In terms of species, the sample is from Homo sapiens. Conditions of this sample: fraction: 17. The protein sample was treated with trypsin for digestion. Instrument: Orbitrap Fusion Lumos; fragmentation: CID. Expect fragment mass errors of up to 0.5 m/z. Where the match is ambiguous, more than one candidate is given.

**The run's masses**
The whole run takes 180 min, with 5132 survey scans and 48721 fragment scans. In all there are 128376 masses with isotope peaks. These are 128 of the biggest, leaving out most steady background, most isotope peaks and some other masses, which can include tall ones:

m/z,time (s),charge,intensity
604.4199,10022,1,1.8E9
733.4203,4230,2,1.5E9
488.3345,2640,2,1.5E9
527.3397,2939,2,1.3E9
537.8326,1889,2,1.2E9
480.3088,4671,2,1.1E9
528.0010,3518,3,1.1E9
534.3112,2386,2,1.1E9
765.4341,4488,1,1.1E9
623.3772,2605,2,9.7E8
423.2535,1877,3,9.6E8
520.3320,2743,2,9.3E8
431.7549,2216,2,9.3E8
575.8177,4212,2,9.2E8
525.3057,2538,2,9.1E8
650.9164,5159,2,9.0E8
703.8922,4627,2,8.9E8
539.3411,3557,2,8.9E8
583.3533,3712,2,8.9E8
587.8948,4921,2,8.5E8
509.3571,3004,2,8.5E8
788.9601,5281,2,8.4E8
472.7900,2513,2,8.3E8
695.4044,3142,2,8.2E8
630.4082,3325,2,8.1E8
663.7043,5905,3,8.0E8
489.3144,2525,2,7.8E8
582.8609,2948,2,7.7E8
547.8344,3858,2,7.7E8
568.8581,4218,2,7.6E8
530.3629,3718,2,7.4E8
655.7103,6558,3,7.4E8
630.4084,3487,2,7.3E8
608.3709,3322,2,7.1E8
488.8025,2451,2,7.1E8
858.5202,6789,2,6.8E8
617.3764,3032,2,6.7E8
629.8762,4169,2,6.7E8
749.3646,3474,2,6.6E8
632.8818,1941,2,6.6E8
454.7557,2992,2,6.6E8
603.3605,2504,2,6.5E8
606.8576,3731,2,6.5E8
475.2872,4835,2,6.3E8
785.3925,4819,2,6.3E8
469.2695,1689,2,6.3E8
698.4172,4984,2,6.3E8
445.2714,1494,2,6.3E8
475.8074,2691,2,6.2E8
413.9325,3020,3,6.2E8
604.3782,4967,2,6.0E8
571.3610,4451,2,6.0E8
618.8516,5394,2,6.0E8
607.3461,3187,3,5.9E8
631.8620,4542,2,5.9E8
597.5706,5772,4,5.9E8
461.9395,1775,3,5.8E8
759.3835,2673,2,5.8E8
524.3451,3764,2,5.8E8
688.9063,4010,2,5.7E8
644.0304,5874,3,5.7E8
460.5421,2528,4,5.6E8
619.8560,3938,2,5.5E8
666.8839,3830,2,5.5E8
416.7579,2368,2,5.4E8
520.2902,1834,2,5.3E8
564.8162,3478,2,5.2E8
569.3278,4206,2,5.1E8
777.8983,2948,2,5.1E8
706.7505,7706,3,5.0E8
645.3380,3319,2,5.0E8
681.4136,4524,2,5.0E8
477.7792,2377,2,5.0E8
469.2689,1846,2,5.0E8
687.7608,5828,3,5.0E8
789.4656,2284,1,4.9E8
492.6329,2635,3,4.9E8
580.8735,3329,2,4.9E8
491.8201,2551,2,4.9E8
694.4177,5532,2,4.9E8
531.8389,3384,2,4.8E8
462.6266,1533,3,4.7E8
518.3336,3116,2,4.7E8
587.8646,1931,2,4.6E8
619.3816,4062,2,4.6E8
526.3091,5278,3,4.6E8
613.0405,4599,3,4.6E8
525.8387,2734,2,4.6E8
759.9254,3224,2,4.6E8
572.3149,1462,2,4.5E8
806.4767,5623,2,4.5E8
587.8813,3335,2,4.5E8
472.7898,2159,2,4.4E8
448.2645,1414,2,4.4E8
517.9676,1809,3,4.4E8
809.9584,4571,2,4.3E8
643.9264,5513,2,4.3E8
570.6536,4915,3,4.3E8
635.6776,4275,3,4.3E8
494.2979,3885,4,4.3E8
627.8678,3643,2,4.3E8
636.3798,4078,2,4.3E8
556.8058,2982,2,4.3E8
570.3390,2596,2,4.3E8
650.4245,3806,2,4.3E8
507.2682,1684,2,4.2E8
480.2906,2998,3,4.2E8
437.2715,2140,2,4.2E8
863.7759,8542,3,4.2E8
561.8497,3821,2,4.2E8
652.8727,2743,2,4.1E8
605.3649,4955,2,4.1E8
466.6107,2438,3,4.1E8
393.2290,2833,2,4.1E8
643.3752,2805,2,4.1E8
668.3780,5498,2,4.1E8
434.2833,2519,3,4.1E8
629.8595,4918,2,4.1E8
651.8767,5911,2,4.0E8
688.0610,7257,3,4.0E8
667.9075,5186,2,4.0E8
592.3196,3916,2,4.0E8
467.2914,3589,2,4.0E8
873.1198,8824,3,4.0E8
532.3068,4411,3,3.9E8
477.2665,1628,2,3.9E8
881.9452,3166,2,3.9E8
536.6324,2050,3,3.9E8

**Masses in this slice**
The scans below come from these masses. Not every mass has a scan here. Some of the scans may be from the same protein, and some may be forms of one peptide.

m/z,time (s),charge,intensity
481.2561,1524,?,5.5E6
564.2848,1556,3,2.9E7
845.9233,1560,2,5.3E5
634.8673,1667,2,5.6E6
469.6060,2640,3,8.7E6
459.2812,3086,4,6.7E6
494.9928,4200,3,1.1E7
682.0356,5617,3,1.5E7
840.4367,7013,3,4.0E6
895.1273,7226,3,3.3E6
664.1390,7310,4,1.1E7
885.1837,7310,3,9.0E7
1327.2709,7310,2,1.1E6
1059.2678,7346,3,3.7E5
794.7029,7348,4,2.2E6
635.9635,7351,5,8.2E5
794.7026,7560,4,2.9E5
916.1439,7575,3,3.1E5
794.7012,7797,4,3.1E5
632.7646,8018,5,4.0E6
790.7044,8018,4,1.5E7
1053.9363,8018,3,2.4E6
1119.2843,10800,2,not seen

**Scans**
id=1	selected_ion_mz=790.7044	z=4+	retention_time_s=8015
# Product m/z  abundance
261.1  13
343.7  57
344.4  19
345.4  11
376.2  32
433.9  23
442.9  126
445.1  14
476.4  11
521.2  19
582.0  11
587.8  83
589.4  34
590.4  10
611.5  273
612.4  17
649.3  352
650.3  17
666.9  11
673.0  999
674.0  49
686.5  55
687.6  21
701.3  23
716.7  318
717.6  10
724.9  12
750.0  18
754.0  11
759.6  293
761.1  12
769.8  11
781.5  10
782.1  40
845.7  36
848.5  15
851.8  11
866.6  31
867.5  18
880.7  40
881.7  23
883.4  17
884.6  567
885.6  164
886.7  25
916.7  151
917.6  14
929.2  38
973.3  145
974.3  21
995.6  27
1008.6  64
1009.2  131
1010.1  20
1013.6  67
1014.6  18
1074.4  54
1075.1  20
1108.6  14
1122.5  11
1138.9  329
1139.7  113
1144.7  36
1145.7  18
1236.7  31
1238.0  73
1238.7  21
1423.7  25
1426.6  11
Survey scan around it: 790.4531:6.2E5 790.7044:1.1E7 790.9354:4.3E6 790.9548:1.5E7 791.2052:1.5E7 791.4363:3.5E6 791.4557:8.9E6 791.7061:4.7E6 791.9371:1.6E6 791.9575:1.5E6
Explained peaks: 343.7 y5++; 376.2 y1+; 442.9 y7++; 589.4 y4+; 590.4 y4+ 13C; 686.5 y5+; 687.6 y5+ 13C; 845.7 b14++; 866.6 y7-H2O+; 867.5 y7-H2O+ 13C; 880.7 b6+; 881.7 b6+ 13C; 884.6 y7+; 885.6 y7+ 13C; 916.7 b16++; 973.3 b17++; 995.6 y8-H2O+; 1008.6 b18++; 1013.6 y8+; 1014.6 y8+ 13C; 1074.4 b19++; 1138.9 b20++; 1144.7 y9+; 1145.7 y9+ 13C; 1238.0 b22++
ID: [+229.1629]-GLQVRPAPLSAELQAALAMEPTPGGVK[+229.1629] (secure, 99%)

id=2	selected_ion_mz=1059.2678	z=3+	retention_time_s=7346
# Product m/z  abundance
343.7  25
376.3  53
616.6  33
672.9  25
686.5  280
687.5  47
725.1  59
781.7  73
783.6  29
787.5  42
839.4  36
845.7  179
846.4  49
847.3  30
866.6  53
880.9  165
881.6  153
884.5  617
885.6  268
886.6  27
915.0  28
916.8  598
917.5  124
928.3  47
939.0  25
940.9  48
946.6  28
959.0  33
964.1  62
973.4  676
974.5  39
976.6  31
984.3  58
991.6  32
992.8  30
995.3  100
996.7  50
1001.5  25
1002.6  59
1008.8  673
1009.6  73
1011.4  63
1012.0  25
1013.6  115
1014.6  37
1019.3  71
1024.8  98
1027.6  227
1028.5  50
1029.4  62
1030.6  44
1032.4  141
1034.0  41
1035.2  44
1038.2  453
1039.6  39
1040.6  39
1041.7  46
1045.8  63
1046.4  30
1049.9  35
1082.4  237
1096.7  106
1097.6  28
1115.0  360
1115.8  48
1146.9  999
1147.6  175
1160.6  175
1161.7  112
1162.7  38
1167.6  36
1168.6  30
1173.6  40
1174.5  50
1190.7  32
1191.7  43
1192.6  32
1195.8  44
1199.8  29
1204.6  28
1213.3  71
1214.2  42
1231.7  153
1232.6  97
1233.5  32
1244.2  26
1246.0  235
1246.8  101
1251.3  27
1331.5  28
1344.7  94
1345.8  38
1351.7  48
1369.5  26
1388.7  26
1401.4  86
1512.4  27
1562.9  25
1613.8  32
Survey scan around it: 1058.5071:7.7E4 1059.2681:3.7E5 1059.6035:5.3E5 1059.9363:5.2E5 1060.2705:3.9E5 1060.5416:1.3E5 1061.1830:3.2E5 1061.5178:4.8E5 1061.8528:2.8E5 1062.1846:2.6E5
Compared with scan 1, the neutral mass is about 15.99 Da heavier. The peaks in common include scan 1's b14++, b16++, b17++, b18++, y1+, y5+, y7+ and y8+. Moved by the same mass, divided by the ion's charge: scan 1's b19++ to 1082.4, b20++ to 1146.9, b22++ to 1246.0, y9+ to 1160.6.
Explained peaks: 376.3 y1+; 686.5 y5+; 687.5 y5+ 13C; 783.6 b5+; 787.5 y6+; 845.7 b14++; 866.6 y7-H2O+; 880.9 b15++; 884.5 y7+; 885.6 y7+ 13C; 916.8 b16++; 973.4 b17++; 1008.8 b18++; 1013.6 y8+; 1014.6 y8+ 13C; 1082.4 b19++; 1146.9 b20++; 1160.6 y9+; 1231.7 y10+; 1232.6 y10+ 13C; 1246.0 b22++; 1344.7 y11+; 1345.8 y11+ 13C
ID: [+229.1629]-GLQVRPAPLSAELQAALAM[+15.9949]EPTPGGVK[+229.1629] (secure, 99%)

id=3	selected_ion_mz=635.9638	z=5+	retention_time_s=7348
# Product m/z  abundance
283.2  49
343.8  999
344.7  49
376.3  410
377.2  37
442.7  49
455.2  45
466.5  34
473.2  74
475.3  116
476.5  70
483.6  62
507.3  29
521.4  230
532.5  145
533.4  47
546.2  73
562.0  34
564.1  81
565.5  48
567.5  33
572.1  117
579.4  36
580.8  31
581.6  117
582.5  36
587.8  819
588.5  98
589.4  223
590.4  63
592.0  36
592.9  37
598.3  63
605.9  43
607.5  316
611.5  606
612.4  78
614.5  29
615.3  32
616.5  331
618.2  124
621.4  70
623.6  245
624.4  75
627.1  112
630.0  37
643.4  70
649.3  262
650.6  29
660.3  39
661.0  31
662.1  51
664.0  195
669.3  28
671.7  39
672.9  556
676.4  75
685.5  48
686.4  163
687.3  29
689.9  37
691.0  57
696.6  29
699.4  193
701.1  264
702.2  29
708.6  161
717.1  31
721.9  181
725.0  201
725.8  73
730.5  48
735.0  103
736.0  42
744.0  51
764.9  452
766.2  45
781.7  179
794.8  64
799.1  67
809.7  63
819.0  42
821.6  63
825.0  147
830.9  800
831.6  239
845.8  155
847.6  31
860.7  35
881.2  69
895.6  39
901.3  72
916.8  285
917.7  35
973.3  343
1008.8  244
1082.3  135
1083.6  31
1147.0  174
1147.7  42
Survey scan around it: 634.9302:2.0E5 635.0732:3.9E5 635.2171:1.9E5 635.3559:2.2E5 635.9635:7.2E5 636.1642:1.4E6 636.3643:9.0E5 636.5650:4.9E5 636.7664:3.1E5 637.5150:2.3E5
Same neutral mass as scan 2, in a different charge state and at about the same time. The peaks in common include that scan's b14++, b16++, b17++, b18++, b19++, b20++, y1+ and y5+.
Explained peaks: 343.8 y5++; 376.3 y1+; 377.2 y1+ 13C; 475.3 y2+; 532.5 y3+; 533.4 y3+ 13C; 581.6 b9++; 589.4 y4+; 590.4 y4+ 13C; 616.5 y10++; 672.9 y11++; 686.4 y5+; 687.3 y5+ 13C; 708.6 y12++; 725.0 b12++; 735.0 y13-H2O++; 744.0 y13++; 781.7 b13++; 845.8 b14++; 916.8 b16++; 973.3 b17++; 1008.8 b18++; 1082.3 b19++; 1147.0 b20++
ID: [+229.1629]-GLQVRPAPLSAELQAALAM[+15.9949]EPTPGGVK[+229.1629] (secure, 99%)

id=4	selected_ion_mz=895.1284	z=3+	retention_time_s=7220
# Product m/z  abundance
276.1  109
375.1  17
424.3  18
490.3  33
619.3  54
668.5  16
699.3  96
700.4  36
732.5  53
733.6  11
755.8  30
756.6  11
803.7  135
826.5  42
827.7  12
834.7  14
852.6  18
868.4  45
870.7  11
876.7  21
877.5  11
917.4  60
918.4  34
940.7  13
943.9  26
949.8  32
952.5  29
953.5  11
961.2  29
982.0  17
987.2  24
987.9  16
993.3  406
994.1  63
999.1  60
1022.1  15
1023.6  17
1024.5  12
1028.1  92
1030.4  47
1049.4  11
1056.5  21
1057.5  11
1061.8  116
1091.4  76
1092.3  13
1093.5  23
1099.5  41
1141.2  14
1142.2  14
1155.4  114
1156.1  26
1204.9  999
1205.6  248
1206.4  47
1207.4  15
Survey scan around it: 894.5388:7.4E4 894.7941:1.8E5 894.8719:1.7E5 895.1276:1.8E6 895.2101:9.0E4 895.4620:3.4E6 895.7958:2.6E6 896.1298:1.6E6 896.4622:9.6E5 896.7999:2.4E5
Explained peaks: 276.1 y2+; 699.3 y6+; 700.4 y6+ 13C; 993.3 b12++; 1056.5 y7+; 1057.5 y7+ 13C; 1091.4 b14++; 1155.4 b15++; 1204.9 b16++
ID: [+229.1629]-FTC[+57.0215]PVC[+57.0215]LEVYEK[+229.1629]PVQVPC[+57.0215] (favoured, 75%)

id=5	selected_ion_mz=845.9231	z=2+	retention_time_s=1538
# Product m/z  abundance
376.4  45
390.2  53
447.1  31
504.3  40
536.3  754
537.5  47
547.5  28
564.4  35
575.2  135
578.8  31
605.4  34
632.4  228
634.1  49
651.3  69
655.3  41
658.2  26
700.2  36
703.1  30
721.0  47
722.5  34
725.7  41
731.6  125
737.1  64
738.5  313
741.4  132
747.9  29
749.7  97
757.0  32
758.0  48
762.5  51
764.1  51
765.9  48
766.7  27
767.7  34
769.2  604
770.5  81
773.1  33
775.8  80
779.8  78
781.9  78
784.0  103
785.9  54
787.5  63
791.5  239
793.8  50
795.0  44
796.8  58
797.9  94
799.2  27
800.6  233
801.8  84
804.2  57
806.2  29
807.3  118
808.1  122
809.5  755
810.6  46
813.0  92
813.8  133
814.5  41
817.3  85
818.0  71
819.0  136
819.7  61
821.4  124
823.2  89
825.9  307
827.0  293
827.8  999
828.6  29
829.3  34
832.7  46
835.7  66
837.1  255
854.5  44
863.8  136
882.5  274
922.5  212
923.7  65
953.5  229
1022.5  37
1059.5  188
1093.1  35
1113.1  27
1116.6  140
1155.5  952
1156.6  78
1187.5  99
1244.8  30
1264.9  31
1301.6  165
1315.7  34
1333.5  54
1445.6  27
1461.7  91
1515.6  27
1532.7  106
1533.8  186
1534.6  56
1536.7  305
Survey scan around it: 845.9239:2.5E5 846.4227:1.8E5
Explained peaks: 376.4 y1+; 390.2 b1+; 447.1 b2+; 504.3 b3+; 536.3 y2+; 537.5 y2+ 13C; 575.2 b4+; 632.4 b5+; 738.5 y4+; 741.4 a6+; 769.2 b6+; 791.5 y5-H2O+; 809.5 y5+; 810.6 y5+ 13C; 837.1 p-H2O++; 882.5 b7+; 922.5 y6+; 923.7 y6+ 13C; 953.5 b8+; 1022.5 b9-H2O+; 1059.5 y7+; 1116.6 y8+; 1155.5 b10+; 1156.6 b10+ 13C; 1187.5 y9+; 1301.6 y11+; 1315.7 b11+
ID: [+229.1629]-C[+57.0215]GGAGHIASDC[+57.0215]K[+229.1629] (secure, 99%)

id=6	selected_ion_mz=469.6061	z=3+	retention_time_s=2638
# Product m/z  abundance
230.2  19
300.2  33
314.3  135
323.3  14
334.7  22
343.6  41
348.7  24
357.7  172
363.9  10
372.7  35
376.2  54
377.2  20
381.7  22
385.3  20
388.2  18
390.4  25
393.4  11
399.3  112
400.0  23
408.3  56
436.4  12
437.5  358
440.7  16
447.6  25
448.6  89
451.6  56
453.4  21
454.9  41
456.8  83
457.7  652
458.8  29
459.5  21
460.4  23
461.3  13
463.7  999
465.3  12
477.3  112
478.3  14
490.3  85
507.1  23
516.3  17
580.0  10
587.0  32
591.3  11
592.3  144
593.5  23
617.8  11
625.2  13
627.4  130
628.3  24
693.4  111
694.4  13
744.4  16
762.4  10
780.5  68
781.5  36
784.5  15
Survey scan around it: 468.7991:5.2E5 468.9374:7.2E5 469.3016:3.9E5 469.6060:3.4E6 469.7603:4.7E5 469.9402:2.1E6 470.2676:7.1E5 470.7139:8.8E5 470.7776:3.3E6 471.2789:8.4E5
Explained peaks: 314.3 b3++; 357.7 b4++; 376.2 y1+; 377.2 y1+ 13C; 399.3 b5-H2O++; 408.3 b5++; 456.8 b6-H2O++; 463.7 p-H2O+++; 477.3 y2+; 478.3 y2+ 13C; 490.3 b2+; 592.3 y3+; 627.4 b3+; 628.3 b3+ 13C; 693.4 y4+; 694.4 y4+ 13C; 780.5 y5+; 781.5 y5+ 13C
ID: [+229.1629]-LFHSTDTK[+229.1629] (secure, 99%)

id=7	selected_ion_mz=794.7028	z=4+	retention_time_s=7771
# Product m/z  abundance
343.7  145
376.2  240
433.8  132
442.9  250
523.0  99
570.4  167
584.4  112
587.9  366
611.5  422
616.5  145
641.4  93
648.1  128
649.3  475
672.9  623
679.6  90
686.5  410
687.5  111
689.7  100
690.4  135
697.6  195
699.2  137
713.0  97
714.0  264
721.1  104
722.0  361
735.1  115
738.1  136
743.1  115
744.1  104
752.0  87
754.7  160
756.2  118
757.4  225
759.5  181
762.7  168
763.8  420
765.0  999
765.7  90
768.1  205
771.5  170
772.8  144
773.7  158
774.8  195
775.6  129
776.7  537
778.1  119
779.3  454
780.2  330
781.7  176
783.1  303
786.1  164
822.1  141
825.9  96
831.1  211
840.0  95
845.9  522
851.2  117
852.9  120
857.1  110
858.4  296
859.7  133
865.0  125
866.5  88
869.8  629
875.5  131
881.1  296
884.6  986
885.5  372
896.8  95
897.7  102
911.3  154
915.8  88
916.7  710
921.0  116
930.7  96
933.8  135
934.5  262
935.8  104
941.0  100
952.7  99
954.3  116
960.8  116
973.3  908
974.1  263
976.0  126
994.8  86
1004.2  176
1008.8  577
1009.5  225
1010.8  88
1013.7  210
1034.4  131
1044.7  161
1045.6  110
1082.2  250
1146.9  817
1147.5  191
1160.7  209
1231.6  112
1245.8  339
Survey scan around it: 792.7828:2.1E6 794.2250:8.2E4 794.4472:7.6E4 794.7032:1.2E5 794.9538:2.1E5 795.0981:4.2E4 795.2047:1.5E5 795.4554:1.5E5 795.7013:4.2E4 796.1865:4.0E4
The same neutral mass as scan 3, at another charge, but 7 min later. The peaks in common include that scan's b16++, b17++, b18++, b19++, b20++, y1+, y5+ and y11++.
Explained peaks: 376.2 y1+; 672.9 y11++; 686.5 y5+; 687.5 y5+ 13C; 781.7 b13++; 845.9 b14++; 881.1 b15++; 884.6 y7+; 885.5 y7+ 13C; 916.7 b16++; 973.3 b17++; 1008.8 b18++; 1013.7 y8+; 1082.2 b19++; 1146.9 b20++; 1160.7 y9+; 1231.6 y10+; 1245.8 b22++
ID: [+229.1629]-GLQVRPAPLSAELQAALAM[+15.9949]EPTPGGVK[+229.1629] (probable, 90%)

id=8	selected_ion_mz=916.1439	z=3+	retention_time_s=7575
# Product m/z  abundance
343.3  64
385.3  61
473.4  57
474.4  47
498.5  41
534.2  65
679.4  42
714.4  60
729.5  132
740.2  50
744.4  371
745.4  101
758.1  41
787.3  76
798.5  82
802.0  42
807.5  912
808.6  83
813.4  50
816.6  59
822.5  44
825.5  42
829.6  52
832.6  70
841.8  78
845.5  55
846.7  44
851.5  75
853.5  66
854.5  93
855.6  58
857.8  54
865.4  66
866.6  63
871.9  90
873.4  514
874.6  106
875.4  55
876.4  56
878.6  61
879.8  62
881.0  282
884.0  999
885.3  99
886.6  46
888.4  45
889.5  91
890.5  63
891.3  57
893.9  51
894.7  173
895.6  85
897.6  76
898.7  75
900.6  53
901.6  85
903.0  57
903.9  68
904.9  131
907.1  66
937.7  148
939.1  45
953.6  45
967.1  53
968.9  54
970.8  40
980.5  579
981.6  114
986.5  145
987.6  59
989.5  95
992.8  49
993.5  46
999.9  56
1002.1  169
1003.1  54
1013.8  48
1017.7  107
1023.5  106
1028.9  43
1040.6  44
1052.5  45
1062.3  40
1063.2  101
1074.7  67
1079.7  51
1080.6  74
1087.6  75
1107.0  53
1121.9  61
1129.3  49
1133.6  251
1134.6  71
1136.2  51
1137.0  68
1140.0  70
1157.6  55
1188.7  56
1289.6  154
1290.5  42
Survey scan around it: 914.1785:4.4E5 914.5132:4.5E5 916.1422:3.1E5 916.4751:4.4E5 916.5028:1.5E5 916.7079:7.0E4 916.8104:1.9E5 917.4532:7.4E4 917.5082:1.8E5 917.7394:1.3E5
Explained peaks: 343.3 b1+; 534.2 y4+; 679.4 b5+; 729.5 y12++; 744.4 y6+; 745.4 y6+ 13C; 798.5 b14-H2O++; 807.5 b14++; 851.5 b7+; 871.9 b15-H2O++; 873.4 y7+; 874.6 y7+ 13C; 881.0 b15++; 884.0 y15++; 937.7 b16++; 980.5 b8+; 981.6 b8+ 13C; 986.5 y8+; 987.6 y8+ 13C; 1002.1 b17++; 1133.6 y9+; 1134.6 y9+ 13C; 1289.6 b11+; 1290.5 b11+ 13C
ID: [+229.1629]-LPPAAGDEPPDPNLFIEPITEER (secure, 99%)

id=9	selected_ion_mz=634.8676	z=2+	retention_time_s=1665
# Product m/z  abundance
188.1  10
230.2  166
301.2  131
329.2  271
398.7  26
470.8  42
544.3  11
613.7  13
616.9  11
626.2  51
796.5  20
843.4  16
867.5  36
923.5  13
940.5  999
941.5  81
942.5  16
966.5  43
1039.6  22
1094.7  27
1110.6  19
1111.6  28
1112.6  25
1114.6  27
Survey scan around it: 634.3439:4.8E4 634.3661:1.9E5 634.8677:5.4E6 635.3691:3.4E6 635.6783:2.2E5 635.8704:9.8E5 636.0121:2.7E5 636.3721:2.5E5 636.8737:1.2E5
Explained peaks: 301.2 a1+; 329.2 b1+; 470.8 y9++; 544.3 y5+; 796.5 b6+; 843.4 y8+; 867.5 b7+; 923.5 y9-NH3+; 940.5 y9+; 941.5 y9+ 13C; 966.5 b8+; 1094.7 b9+
ID: [+229.1629]-VPGNQAAVQR (secure, 99%)

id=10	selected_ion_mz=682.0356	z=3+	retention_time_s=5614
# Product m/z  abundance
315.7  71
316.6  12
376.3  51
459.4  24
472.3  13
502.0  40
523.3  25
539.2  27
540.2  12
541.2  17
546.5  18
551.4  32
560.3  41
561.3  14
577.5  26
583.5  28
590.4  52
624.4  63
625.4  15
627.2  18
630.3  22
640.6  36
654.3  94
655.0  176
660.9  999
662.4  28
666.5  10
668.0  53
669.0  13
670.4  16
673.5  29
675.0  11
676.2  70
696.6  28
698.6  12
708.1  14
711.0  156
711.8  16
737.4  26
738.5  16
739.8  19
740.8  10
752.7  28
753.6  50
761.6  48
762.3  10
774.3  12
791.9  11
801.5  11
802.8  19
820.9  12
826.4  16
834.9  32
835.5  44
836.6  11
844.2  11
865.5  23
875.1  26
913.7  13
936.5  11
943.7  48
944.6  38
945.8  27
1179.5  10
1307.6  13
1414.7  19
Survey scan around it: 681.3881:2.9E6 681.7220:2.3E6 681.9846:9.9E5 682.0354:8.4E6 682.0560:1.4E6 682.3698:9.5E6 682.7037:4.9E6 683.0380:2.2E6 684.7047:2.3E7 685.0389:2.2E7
Explained peaks: 315.7 b3++; 376.3 y1+; 523.3 y2+; 590.4 b8++; 624.4 y3+; 625.4 y3+ 13C; 630.3 b3+; 654.3 b9++; 676.2 p-H2O+++; 711.0 b10++; 737.4 y4+; 738.5 y4+ 13C; 761.6 b11++; 865.5 y5+
ID: [+229.1629]-ERDFPSFAQLTM[+15.9949]K[+229.1629] (secure, 99%)

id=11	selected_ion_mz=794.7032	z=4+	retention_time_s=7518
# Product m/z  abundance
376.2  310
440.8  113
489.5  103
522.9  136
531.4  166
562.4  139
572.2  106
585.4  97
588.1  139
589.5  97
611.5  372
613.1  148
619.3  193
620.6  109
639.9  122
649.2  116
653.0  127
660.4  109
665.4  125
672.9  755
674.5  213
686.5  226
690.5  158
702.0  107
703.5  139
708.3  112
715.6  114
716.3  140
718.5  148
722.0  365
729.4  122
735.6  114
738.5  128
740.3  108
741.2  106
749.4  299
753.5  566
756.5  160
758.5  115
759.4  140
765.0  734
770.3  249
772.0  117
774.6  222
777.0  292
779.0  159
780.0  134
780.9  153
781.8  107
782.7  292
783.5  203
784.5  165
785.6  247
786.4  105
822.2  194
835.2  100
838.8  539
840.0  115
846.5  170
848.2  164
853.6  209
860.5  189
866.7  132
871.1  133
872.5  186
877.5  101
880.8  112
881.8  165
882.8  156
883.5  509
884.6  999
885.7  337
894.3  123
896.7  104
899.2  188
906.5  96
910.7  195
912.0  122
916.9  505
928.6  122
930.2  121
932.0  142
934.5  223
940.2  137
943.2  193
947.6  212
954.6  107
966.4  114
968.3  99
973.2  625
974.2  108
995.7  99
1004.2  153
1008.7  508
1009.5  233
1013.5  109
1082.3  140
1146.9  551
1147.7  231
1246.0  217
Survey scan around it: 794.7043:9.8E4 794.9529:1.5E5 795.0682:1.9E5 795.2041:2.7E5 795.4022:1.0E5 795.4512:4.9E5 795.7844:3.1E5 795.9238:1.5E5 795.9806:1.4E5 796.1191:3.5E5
Same neutral mass as scan 3, in a different charge state, but 3 min later. Recurring here: that scan's b16++, b17++, b19++, b20++, y1+, y4+, y5+ and y11++.
Explained peaks: 376.2 y1+; 589.5 y4+; 672.9 y11++; 686.5 y5+; 883.5 y24+++; 884.6 y7+; 885.7 y7+ 13C; 916.9 b16++; 973.2 b17++; 1013.5 y8+; 1082.3 b19++; 1146.9 b20++; 1246.0 b22++
ID: [+229.1629]-GLQVRPAPLSAELQAALAM[+15.9949]EPTPGGVK[+229.1629] (secure, 99%)

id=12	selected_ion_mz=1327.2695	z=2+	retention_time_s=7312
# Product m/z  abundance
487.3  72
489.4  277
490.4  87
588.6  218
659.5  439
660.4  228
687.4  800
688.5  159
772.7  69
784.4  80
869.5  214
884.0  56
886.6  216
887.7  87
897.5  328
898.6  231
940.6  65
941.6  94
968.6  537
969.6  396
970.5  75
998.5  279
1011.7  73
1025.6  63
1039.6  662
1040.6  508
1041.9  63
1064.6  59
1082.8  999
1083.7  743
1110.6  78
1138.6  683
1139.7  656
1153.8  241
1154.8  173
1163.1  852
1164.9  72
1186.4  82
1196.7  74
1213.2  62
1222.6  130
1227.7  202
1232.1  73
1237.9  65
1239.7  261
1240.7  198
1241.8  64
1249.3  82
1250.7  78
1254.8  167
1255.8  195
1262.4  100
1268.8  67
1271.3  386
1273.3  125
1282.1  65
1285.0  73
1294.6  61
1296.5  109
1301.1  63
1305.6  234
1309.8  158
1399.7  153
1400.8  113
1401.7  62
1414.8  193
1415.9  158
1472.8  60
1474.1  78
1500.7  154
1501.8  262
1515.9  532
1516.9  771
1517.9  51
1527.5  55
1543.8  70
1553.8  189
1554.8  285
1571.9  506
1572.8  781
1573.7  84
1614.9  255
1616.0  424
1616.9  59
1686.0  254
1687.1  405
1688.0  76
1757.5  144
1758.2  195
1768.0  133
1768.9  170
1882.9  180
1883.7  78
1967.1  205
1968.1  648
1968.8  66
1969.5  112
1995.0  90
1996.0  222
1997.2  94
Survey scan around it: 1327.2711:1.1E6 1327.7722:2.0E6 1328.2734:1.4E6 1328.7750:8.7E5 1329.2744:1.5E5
Explained peaks: 489.4 y2+; 490.4 y2+ 13C; 588.6 y3+; 659.5 y4+; 660.4 y4+ 13C; 687.4 b4+; 688.5 b4+ 13C; 772.7 y5+; 784.4 b5+; 869.5 a6+; 886.6 y6+; 887.7 y6+ 13C; 897.5 b6+; 898.6 b6+ 13C; 940.6 a7+; 941.6 b16++; 968.6 b7+; 969.6 b7+ 13C; 1011.7 a8+; 1039.6 b8+; 1040.6 b8+ 13C; 1064.6 y8-H2O+; 1082.8 y8+; 1083.7 y8+ 13C; 1110.6 a9+; 1138.6 b9+; 1153.8 y9+; 1154.8 y9+ 13C; 1163.1 y18++; 1222.6 b10-NH3+; 1237.9 y10-NH3+; 1239.7 b10+; 1240.7 b10+ 13C; 1254.8 y10+; 1399.7 b11+; 1400.8 b11+ 13C; 1414.8 y11+; 1415.9 y11+ 13C; 1472.8 a12+; 1500.7 b12+; 1515.9 y12+; 1543.8 a13+; 1553.8 b13-H2O+; 1554.8 b13-NH3+; 1571.9 b13+; 1614.9 y13+; 1686.0 y14+; 1768.0 b15+; 1768.9 b15+ 13C; 1967.1 y17+; 1995.0 b17+
ID: [+42.0106]-ASEK[+229.1629]PLAAVTC[+57.0215]TAPVNIAVIK[+229.1629] (secure, 99%)

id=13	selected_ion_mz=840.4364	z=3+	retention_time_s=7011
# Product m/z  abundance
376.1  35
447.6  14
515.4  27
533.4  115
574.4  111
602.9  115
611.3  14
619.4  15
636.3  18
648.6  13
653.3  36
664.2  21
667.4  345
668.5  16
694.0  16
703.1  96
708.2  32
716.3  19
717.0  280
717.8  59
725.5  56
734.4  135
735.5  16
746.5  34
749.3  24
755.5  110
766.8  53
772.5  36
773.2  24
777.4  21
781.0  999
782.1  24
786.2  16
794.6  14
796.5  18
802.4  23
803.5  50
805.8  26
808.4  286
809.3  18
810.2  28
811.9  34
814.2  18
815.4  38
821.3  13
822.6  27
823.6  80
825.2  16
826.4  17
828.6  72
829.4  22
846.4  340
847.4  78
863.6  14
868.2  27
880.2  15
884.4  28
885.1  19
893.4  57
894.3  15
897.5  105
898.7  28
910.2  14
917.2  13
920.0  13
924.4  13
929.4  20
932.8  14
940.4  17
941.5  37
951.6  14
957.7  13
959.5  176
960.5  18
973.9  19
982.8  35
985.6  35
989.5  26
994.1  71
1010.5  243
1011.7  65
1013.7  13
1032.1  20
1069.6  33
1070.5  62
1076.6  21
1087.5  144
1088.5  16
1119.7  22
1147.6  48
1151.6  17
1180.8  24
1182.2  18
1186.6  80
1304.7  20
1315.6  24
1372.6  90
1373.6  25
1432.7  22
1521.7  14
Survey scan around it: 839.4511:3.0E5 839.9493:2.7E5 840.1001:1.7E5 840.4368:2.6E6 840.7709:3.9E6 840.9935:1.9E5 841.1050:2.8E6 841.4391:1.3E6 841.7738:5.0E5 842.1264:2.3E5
Explained peaks: 533.4 y4+; 574.4 b7++; 602.9 b8++; 667.4 b9++; 717.0 b10++; 734.4 b4+; 735.5 b4+ 13C; 749.3 y6+; 755.5 y13++; 781.0 b11++; 811.9 y14++; 846.4 y7+; 847.4 y7+ 13C; 893.4 y15++; 897.5 b5+; 941.5 y8-H2O+; 959.5 y8+; 960.5 y8+ 13C; 994.1 b15++; 1010.5 b6+; 1011.7 b6+ 13C; 1070.5 y9-NH3+; 1087.5 y9+; 1088.5 y9+ 13C; 1147.6 b7+; 1186.6 y10+; 1315.6 y11+; 1372.6 y12+; 1373.6 y12+ 13C; 1432.7 b10+
ID: [+229.1629]-YLLDYLHGEVQIPTDEQTR (secure, 99%)

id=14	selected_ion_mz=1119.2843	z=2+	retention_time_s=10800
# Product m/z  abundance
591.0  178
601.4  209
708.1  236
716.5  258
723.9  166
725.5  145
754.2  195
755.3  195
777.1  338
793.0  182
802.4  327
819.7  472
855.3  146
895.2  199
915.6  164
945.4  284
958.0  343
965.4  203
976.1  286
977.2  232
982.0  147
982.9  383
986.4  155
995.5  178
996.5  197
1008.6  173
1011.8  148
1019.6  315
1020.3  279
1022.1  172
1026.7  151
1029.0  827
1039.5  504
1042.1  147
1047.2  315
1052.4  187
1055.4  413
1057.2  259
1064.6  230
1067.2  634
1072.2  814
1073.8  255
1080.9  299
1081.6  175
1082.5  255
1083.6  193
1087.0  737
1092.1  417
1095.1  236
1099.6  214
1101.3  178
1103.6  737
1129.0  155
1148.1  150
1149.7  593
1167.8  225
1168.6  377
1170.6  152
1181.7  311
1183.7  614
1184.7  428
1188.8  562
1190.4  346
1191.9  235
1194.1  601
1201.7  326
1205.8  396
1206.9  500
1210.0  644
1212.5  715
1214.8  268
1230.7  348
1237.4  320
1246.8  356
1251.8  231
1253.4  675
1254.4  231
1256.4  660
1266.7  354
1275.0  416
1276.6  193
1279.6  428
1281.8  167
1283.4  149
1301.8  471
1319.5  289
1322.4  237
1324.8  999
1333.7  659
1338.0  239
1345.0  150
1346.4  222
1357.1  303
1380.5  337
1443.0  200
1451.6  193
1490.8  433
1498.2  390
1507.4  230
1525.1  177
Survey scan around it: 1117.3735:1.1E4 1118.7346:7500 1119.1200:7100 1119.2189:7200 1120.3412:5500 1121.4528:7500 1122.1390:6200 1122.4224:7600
Explained peaks: none
ID: no reliable match

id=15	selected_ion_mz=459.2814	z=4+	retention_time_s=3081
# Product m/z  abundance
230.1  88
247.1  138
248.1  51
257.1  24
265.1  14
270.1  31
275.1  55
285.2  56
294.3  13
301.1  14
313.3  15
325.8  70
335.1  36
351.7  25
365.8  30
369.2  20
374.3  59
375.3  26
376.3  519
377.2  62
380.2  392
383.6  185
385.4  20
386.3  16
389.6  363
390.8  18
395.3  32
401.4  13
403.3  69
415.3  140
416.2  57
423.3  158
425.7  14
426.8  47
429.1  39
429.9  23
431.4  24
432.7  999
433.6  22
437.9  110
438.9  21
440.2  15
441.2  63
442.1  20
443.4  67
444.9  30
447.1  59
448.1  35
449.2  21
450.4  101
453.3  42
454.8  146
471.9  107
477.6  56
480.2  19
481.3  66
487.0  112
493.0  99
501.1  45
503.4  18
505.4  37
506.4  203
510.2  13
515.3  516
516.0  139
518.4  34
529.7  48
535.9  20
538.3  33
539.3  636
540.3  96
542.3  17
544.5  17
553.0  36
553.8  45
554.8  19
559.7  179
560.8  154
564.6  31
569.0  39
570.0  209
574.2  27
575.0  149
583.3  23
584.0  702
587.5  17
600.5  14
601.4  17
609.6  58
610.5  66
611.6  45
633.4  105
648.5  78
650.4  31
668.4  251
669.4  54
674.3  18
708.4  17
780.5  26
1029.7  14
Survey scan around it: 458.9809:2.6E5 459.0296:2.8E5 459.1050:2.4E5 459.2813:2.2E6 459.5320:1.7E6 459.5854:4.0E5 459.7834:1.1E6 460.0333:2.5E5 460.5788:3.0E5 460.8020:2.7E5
Explained peaks: 376.3 y1+; 377.2 y1+ 13C; 389.6 b6+++; 403.3 y4++; 415.3 b3++; 432.7 b7+++; 437.9 y5-H2O++; 454.8 p-H2O++++; 471.9 b4++; 487.0 b8+++; 506.4 b5-H2O++; 515.3 b5++; 539.3 y2+; 540.3 y2+ 13C; 575.0 b6-H2O++; 584.0 b6++; 648.5 b7++; 650.4 y3-H2O+; 668.4 y3+; 669.4 y3+ 13C
ID: [+229.1629]-K[+229.1629]LELSHEYK[+229.1629] (secure, 99%)

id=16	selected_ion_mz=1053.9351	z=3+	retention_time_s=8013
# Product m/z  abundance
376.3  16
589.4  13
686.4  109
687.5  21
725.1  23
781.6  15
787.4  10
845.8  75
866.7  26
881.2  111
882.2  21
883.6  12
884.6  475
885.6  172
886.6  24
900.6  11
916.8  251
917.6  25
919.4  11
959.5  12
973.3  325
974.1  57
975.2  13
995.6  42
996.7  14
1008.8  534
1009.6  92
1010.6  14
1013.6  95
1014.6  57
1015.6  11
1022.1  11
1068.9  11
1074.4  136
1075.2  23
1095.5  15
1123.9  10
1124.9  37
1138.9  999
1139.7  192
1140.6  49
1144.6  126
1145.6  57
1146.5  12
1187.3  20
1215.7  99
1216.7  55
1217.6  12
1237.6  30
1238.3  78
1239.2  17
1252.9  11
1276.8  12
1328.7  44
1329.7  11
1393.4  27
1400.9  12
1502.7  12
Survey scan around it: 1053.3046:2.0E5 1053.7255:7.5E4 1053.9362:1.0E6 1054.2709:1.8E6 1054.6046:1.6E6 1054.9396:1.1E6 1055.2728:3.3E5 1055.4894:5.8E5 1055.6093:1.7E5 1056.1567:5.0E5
Same neutral mass as scan 1, at another charge and at about the same time. Shared peaks include scan 1's b18++, b19++, b20++, b22++, y5+, y7+, y8+ and y9+.
Explained peaks: 686.4 y5+; 687.5 y5+ 13C; 725.1 b12++; 866.7 y7-H2O+; 881.2 b15++; 884.6 y7+; 885.6 y7+ 13C; 916.8 b16++; 973.3 b17++; 995.6 y8-H2O+; 996.7 y8-H2O+ 13C; 1008.8 b18++; 1013.6 y8+; 1014.6 y8+ 13C; 1074.4 b19++; 1138.9 b20++; 1144.6 y9+; 1145.6 y9+ 13C; 1215.7 y10+; 1216.7 y10+ 13C; 1237.6 b22++; 1328.7 y11+; 1329.7 y11+ 13C
ID: [+229.1629]-GLQVRPAPLSAELQAALAMEPTPGGVK[+229.1629] (secure, 99%)

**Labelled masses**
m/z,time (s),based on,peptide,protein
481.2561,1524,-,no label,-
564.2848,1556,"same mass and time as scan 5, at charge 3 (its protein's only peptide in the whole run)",[+229.1629]-C[+57.0215]GGAGHIASDC[+57.0215]K[+229.1629],SF1 (rests on one peptide)
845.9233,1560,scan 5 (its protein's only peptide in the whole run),[+229.1629]-C[+57.0215]GGAGHIASDC[+57.0215]K[+229.1629],SF1 (rests on one peptide)
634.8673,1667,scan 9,[+229.1629]-VPGNQAAVQR,CHD8
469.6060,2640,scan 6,[+229.1629]-LFHSTDTK[+229.1629],RNF114
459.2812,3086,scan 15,[+229.1629]-K[+229.1629]LELSHEYK[+229.1629],CHD8
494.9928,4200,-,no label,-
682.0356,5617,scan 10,[+229.1629]-ERDFPSFAQLTM[+15.9949]K[+229.1629],MVD
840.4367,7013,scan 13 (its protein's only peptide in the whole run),[+229.1629]-YLLDYLHGEVQIPTDEQTR,KCTD18 (rests on one peptide)
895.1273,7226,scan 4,[+229.1629]-FTC[+57.0215]PVC[+57.0215]LEVYEK[+229.1629]PVQVPC[+57.0215] (uncertain),"RNF114, if the peptide is right"
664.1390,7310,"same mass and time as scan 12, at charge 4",[+42.0106]-ASEK[+229.1629]PLAAVTC[+57.0215]TAPVNIAVIK[+229.1629],MVD
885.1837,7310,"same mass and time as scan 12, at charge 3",[+42.0106]-ASEK[+229.1629]PLAAVTC[+57.0215]TAPVNIAVIK[+229.1629],MVD
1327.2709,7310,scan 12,[+42.0106]-ASEK[+229.1629]PLAAVTC[+57.0215]TAPVNIAVIK[+229.1629],MVD
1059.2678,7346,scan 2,[+229.1629]-GLQVRPAPLSAELQAALAM[+15.9949]EPTPGGVK[+229.1629],MVD
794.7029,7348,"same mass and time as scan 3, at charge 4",[+229.1629]-GLQVRPAPLSAELQAALAM[+15.9949]EPTPGGVK[+229.1629],MVD
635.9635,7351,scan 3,[+229.1629]-GLQVRPAPLSAELQAALAM[+15.9949]EPTPGGVK[+229.1629],MVD
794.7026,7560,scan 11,[+229.1629]-GLQVRPAPLSAELQAALAM[+15.9949]EPTPGGVK[+229.1629],MVD
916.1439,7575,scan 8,[+229.1629]-LPPAAGDEPPDPNLFIEPITEER,CHD8
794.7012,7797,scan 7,[+229.1629]-GLQVRPAPLSAELQAALAM[+15.9949]EPTPGGVK[+229.1629],MVD
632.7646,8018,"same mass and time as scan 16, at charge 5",[+229.1629]-GLQVRPAPLSAELQAALAMEPTPGGVK[+229.1629],MVD
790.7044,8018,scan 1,[+229.1629]-GLQVRPAPLSAELQAALAMEPTPGGVK[+229.1629],MVD
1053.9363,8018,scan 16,[+229.1629]-GLQVRPAPLSAELQAALAMEPTPGGVK[+229.1629],MVD
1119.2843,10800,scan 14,no label,-

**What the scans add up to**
- Scans 1, 2, 3, 7, 10, 11, 12 and 16: 3 peptides of Diphosphomevalonate decarboxylase (MVD, P53602). These scans cover residues 2-22, 246-258 and 342-368 of its 400 residues.
- Scans 8, 9 and 15: 3 peptides of Chromodomain-helicase-DNA-binding protein 8 (CHD8, Q9HCK8). These scans cover residues 228-237, 798-806 and 1860-1882 of its 2581 residues.